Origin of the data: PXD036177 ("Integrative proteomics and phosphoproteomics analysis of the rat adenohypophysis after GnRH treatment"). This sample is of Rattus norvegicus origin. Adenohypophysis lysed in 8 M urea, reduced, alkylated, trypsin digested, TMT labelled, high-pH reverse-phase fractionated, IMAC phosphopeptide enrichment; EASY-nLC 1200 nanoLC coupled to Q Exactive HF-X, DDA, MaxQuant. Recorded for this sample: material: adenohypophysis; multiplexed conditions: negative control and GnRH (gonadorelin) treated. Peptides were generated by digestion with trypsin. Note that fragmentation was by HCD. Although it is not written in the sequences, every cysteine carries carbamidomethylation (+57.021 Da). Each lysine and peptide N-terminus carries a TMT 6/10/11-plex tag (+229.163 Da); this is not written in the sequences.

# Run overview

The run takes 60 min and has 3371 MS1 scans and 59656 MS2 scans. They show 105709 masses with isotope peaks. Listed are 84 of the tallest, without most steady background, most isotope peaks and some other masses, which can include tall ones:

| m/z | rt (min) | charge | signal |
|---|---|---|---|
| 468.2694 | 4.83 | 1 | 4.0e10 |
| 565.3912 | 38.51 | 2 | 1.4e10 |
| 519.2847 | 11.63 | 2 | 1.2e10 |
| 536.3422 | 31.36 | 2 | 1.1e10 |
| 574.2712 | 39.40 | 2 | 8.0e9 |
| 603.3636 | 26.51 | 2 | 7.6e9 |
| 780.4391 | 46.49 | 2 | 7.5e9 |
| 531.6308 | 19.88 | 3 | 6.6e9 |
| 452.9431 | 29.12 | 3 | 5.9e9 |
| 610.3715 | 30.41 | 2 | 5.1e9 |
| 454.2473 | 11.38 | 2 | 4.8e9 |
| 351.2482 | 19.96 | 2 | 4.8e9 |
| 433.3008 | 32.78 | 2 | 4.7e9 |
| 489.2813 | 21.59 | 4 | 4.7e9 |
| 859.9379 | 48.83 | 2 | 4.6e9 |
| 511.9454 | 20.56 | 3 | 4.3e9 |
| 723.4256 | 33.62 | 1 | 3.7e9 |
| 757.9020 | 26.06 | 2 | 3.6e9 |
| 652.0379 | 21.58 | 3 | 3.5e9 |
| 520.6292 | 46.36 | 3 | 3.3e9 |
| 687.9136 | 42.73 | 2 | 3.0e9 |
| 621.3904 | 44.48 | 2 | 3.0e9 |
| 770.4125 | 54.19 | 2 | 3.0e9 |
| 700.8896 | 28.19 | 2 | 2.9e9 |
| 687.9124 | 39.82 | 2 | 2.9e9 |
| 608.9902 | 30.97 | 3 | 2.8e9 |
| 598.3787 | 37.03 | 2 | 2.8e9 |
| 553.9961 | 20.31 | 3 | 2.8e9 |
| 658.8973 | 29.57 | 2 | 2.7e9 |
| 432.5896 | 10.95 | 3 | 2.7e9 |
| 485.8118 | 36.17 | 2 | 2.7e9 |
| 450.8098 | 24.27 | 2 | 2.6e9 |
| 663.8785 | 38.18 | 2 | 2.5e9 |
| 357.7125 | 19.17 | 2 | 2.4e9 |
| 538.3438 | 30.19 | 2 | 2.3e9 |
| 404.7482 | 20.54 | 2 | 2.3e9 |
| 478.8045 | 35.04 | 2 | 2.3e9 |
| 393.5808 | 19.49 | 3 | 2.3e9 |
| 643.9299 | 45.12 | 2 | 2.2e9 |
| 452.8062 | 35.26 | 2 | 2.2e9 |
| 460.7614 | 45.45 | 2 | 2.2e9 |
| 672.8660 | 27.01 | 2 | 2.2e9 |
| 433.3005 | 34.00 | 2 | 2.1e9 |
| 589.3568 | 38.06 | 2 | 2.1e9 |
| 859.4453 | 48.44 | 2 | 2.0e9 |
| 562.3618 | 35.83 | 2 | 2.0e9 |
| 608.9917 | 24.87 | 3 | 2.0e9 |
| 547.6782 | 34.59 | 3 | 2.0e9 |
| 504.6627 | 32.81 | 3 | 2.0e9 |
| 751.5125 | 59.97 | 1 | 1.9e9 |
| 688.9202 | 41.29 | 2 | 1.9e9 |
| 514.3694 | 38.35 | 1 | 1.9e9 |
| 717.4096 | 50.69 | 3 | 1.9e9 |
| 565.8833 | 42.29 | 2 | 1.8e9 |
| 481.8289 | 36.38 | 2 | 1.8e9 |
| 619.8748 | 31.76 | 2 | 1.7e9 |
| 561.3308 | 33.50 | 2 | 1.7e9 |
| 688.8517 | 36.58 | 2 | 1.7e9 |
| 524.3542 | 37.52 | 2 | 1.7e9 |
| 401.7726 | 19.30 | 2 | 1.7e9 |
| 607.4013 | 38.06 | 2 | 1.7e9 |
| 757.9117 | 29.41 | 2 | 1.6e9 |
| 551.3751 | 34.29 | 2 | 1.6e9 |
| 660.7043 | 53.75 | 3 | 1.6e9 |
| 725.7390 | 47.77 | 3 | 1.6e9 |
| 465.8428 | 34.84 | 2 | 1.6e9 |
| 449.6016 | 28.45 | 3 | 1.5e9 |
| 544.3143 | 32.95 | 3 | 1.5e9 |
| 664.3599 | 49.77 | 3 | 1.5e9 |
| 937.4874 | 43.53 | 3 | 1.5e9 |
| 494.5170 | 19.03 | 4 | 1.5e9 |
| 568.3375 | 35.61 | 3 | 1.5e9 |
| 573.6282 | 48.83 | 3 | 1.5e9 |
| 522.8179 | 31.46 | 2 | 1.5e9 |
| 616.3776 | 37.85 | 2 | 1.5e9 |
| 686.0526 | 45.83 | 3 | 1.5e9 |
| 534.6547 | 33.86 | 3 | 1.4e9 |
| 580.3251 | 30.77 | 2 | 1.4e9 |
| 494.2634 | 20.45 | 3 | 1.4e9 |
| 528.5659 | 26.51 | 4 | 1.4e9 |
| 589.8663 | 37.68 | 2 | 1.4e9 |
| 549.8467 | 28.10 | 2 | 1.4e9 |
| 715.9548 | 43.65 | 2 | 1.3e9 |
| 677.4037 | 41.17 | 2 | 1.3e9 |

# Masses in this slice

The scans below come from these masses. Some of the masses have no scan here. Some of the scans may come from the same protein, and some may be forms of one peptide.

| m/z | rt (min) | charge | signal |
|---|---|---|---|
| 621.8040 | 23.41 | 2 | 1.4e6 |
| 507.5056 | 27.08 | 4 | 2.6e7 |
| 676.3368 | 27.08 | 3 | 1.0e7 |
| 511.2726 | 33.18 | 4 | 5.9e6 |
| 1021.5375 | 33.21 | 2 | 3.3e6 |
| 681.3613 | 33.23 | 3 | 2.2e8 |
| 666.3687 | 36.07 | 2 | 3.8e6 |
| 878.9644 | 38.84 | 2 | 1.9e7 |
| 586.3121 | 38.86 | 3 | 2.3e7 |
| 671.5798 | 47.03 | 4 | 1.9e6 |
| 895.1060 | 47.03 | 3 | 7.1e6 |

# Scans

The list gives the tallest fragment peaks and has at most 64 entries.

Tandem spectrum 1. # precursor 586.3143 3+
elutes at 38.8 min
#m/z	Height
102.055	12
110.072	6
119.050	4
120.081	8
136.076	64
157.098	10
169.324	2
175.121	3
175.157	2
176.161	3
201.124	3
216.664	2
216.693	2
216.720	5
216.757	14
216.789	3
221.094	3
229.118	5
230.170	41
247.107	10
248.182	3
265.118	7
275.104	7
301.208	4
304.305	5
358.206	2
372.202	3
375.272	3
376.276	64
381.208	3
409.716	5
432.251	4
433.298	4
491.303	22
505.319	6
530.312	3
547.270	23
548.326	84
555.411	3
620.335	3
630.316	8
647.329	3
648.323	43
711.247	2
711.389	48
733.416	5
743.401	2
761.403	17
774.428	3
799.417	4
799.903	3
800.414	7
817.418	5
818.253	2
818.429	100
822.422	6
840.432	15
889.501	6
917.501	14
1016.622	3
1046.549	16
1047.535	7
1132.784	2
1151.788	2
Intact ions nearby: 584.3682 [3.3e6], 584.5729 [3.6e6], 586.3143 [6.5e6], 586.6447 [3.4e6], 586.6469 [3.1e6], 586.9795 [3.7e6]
Proposed peptides:
  AMDTLGVEYGDK [0.99]
Source protein: Guanine nucleotide-binding protein G(o) subunit alpha (Gnao1, P59215)
Fragment assignments: b6 at 818.429, y3 at 548.326, y1 at 376.276, imm(Y) at 136.076, y4 at 711.389, b4 at 648.323, whole tag at 230.170, b3 at 547.270, y2 at 491.303, b5 at 761.403, b8 at 1046.549, y5 at 840.432, b7 at 917.501, imm(E) at 102.055, GV internal at 157.098, b4-H2O at 630.316, b6-H2O at 800.414, y5-H2O at 822.422, a7 at 889.501, a5 at 733.416, VE internal at 229.118, b2 at 432.251, b1 at 301.208, YG internal at 221.094, VE-CO internal at 201.124, y3-H2O at 530.312, b5-H2O at 743.401

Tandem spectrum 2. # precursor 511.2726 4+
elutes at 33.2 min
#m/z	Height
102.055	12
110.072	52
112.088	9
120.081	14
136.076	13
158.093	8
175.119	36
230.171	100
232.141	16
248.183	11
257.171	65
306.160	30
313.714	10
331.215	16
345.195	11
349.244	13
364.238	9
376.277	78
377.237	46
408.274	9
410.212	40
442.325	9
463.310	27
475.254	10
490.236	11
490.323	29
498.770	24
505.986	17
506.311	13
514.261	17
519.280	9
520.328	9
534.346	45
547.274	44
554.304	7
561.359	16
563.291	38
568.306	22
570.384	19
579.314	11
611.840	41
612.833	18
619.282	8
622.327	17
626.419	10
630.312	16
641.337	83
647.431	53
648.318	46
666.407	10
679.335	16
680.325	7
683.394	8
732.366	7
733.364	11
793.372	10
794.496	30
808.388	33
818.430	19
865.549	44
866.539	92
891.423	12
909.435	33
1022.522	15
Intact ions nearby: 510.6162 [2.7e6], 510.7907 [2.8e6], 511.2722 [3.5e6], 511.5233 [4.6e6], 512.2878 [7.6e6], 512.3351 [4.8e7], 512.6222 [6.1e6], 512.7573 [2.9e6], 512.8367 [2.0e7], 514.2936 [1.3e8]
Against scan 1, this peptide measures about 285.14 Da heavier. Shared peaks include scan 1's b3, b4 and b6.
Proposed peptides:
  AMDTLGVEYGDKER [0.99]
Source protein: Guanine nucleotide-binding protein G(o) subunit alpha (Gnao1, P59215)
Fragment assignments: whole tag at 230.171, y9 2+ at 641.337, b4 at 648.318, b3 at 547.274, y7 2+ at 563.291, y1 at 175.119, y6 2+ at 498.770, b6 at 818.430, y8 2+ at 612.833, y3 2+ at 331.215, b4-H2O at 630.312, imm(Y) at 136.076, imm(E) at 102.055, a3 at 519.280, imm(R-NH3) at 112.088, y1-NH3 at 158.093

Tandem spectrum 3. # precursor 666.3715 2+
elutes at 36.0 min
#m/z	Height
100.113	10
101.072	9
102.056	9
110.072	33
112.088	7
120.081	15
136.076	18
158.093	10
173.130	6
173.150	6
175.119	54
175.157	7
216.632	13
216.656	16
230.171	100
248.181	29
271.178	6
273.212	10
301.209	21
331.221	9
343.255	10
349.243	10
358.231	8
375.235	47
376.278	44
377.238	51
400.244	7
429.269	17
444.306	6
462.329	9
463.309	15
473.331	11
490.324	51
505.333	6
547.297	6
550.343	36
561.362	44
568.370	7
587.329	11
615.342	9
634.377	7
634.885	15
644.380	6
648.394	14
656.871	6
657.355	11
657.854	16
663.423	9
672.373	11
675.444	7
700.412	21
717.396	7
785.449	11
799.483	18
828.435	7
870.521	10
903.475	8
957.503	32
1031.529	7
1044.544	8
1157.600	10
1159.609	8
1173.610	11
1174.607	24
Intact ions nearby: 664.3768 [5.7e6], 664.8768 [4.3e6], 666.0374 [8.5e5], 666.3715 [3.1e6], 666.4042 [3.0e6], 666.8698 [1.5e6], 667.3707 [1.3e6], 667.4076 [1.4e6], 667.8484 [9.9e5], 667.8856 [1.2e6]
Proposed peptides:
  AQWGIGDSIR [0.99]
Source protein: SEC14 domain and spectrin repeat-containing protein 1 (Sestd1, B5DFL9)
Fragment assignments: whole tag at 230.171, y1 at 175.119, y3 at 375.235, b7 at 957.503, b1 at 301.209, b2 at 429.269, precursor-NH3 2+ at 657.854, b5 at 785.449, precursor-H2O 2+ at 657.355, b4 at 672.373, b9 at 1157.600, y1-NH3 at 158.093, a1 at 273.212, b3 at 615.342, imm(Q) at 101.072, b8 at 1044.544, y8 at 903.475, y9 at 1031.529, y7 at 717.396, imm(R-NH3) at 112.088, y2-NH3 at 271.178

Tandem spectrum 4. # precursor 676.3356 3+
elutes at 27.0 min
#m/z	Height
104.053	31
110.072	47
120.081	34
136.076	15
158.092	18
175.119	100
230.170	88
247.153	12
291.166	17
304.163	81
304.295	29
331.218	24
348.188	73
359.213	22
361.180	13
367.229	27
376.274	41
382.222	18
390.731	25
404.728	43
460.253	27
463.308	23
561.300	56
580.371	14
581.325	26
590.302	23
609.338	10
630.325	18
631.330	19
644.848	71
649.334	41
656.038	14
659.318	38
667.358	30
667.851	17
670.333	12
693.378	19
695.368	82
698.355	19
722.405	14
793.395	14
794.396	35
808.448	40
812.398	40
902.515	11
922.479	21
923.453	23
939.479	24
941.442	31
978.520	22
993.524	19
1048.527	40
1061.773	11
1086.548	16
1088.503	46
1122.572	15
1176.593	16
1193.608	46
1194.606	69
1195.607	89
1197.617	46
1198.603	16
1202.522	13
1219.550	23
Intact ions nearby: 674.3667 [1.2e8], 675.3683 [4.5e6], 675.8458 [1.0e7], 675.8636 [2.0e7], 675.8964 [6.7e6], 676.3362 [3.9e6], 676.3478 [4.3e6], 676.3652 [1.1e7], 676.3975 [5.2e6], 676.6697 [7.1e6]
Proposed peptides:
  HVDNIMFENHTVADR [0.99]
Source protein: Nuclear protein localization protein 4 homolog (Nploc4, Q9ES54)
Fragment assignments: y1 at 175.119, whole tag at 230.170, b4 at 695.368, b4 2+ at 348.188, y5 at 561.300, imm(H) at 110.072, y9 at 1088.503, b5 2+ at 404.728, y7 at 812.398, b5 at 808.448, y7-H2O at 794.396, imm(F) at 120.081, y8 at 941.442, imm(M) at 104.053, y4 at 460.253, b1 at 367.229, b3 at 581.325, b6 at 939.479, y10 at 1219.550, y6 at 698.355, y1-NH3 at 158.092, b3 2+ at 291.166, b7 at 1086.548, y10-NH3 at 1202.522, y3 at 361.180, precursor-H2O 3+ at 670.333

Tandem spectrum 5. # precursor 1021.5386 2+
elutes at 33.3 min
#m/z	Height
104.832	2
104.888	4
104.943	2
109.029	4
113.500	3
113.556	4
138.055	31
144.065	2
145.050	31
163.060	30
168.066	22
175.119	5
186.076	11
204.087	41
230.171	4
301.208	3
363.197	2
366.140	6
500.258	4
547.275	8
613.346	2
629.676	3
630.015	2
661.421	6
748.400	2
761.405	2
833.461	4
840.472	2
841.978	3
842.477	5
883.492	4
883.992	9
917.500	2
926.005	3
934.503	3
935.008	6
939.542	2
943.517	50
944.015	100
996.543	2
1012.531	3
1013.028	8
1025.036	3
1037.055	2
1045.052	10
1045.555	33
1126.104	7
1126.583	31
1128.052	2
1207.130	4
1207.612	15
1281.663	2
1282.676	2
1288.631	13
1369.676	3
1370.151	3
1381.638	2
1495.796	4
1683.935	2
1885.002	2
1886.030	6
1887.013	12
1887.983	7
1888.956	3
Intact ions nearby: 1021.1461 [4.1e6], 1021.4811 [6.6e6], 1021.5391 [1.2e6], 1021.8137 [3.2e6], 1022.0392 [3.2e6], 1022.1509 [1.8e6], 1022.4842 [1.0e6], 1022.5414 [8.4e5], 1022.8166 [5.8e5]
Compared with scan 1, the neutral mass is about 285.14 Da heavier. The peaks in common include that scan's b1, b3, b5 and b7. Moved by the same mass: scan 1's y1 to 661.421 (y3 here), y3 to 833.461 (y5 here), y4 to 996.543 (y6 here).
Proposed peptides:
  AMDTLGVEYGDKER [0.90]
Source protein: Guanine nucleotide-binding protein G(o) subunit alpha (Gnao1, P59215)
Fragment assignments: y8-NH3 at 1207.612, b3 at 547.275, precursor-NH3 2+ at 1013.028, y3 at 661.421, y1 at 175.119, y5 at 833.461, whole tag at 230.171, y11 at 1495.796, precursor-H2O 2+ at 1012.531, b1 at 301.208, y11 2+ at 748.400, y6 at 996.543, b11 at 1381.638, b7 at 917.500, y9 isotope at 1282.676, y9 at 1281.663, b5 at 761.405

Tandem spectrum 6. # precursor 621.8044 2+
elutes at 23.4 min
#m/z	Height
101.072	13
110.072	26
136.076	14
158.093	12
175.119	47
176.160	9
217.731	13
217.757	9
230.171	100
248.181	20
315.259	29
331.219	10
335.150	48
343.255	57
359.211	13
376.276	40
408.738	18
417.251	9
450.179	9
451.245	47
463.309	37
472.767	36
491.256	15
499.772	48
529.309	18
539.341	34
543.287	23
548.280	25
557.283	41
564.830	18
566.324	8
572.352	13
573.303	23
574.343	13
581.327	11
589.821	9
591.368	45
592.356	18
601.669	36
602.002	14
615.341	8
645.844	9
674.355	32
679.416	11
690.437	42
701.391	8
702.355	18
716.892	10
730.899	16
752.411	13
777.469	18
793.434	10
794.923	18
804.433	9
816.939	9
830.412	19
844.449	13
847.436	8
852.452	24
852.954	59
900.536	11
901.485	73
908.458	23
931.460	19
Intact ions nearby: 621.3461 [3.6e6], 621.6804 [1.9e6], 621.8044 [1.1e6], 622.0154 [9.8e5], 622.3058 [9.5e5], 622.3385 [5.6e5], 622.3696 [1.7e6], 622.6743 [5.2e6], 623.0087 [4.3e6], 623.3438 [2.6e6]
Proposed peptides:
  TTVFDDCR [0.90]
Source protein: Syntaxin binding protein 3 (Stxbp3, Q99PV2)
Fragment assignments: whole tag at 230.171, y2 at 335.150, y1 at 175.119, b6 at 908.458, y1-NH3 at 158.093, b5 at 793.434, b1 at 331.219, y3 at 450.179

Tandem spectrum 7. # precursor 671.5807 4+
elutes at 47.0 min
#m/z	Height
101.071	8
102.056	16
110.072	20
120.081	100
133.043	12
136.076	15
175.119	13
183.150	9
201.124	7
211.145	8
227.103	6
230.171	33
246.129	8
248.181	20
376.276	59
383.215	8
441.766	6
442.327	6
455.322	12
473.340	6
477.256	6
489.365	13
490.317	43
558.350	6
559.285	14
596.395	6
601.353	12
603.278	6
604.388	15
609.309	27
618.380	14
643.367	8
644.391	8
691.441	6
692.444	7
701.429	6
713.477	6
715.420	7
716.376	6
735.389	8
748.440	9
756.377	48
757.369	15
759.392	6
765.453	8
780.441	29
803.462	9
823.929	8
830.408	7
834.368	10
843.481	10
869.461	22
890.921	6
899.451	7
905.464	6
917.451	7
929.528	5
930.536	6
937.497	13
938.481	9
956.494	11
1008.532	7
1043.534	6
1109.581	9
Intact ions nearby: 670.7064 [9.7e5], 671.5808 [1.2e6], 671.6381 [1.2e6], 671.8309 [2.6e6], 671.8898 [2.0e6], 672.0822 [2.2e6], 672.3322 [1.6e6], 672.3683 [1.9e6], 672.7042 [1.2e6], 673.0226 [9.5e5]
Proposed peptides:
  DTYFLSSEECITAGDFQNK [0.99]
Source protein: Nuclear protein localization protein 4 homolog (Nploc4, Q9ES54)
Fragment assignments: imm(F) at 120.081, y1 at 376.276, b4 at 756.377, y2 at 490.317, whole tag at 230.171, b3 at 609.309, b5 at 869.461, imm(E) at 102.056, imm(Y) at 136.076, y3 at 618.380, y6 at 937.497, imm(C(cam)) at 133.043, y3-NH3 at 601.353, b6 at 956.494, y8 at 1109.581, b6-H2O at 938.481, imm(Q) at 101.071, y4 at 765.453, y7 at 1008.532, LS internal at 201.124, b7 at 1043.534

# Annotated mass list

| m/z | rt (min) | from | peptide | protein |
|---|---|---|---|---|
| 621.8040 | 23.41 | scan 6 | TTVFDDCR | Stxbp3 |
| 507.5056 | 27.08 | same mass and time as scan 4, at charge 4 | HVDNIMFENHTVADR | Nploc4 |
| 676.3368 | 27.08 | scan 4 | HVDNIMFENHTVADR | Nploc4 |
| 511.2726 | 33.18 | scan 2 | AMDTLGVEYGDKER | Gnao1 |
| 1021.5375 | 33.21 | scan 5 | AMDTLGVEYGDKER | Gnao1 |
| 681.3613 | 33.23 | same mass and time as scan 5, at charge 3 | AMDTLGVEYGDKER | Gnao1 |
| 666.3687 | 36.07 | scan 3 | AQWGIGDSIR | Sestd1 |
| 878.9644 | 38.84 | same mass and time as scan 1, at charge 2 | AMDTLGVEYGDK | Gnao1 |
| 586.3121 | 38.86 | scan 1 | AMDTLGVEYGDK | Gnao1 |
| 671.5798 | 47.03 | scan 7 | DTYFLSSEECITAGDFQNK | Nploc4 |
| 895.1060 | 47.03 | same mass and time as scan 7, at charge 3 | DTYFLSSEECITAGDFQNK | Nploc4 |

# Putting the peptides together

- Scans 1, 2 and 5: 2 peptides of Guanine nucleotide-binding protein G(o) subunit alpha (Gnao1, P59215). These scans cover residues 87-100 of its 354 residues.
- Scans 4 and 7: 2 peptides of Nuclear protein localization protein 4 homolog (Nploc4, Q9ES54). These scans cover residues 222-236 and 332-350 of its 608 residues.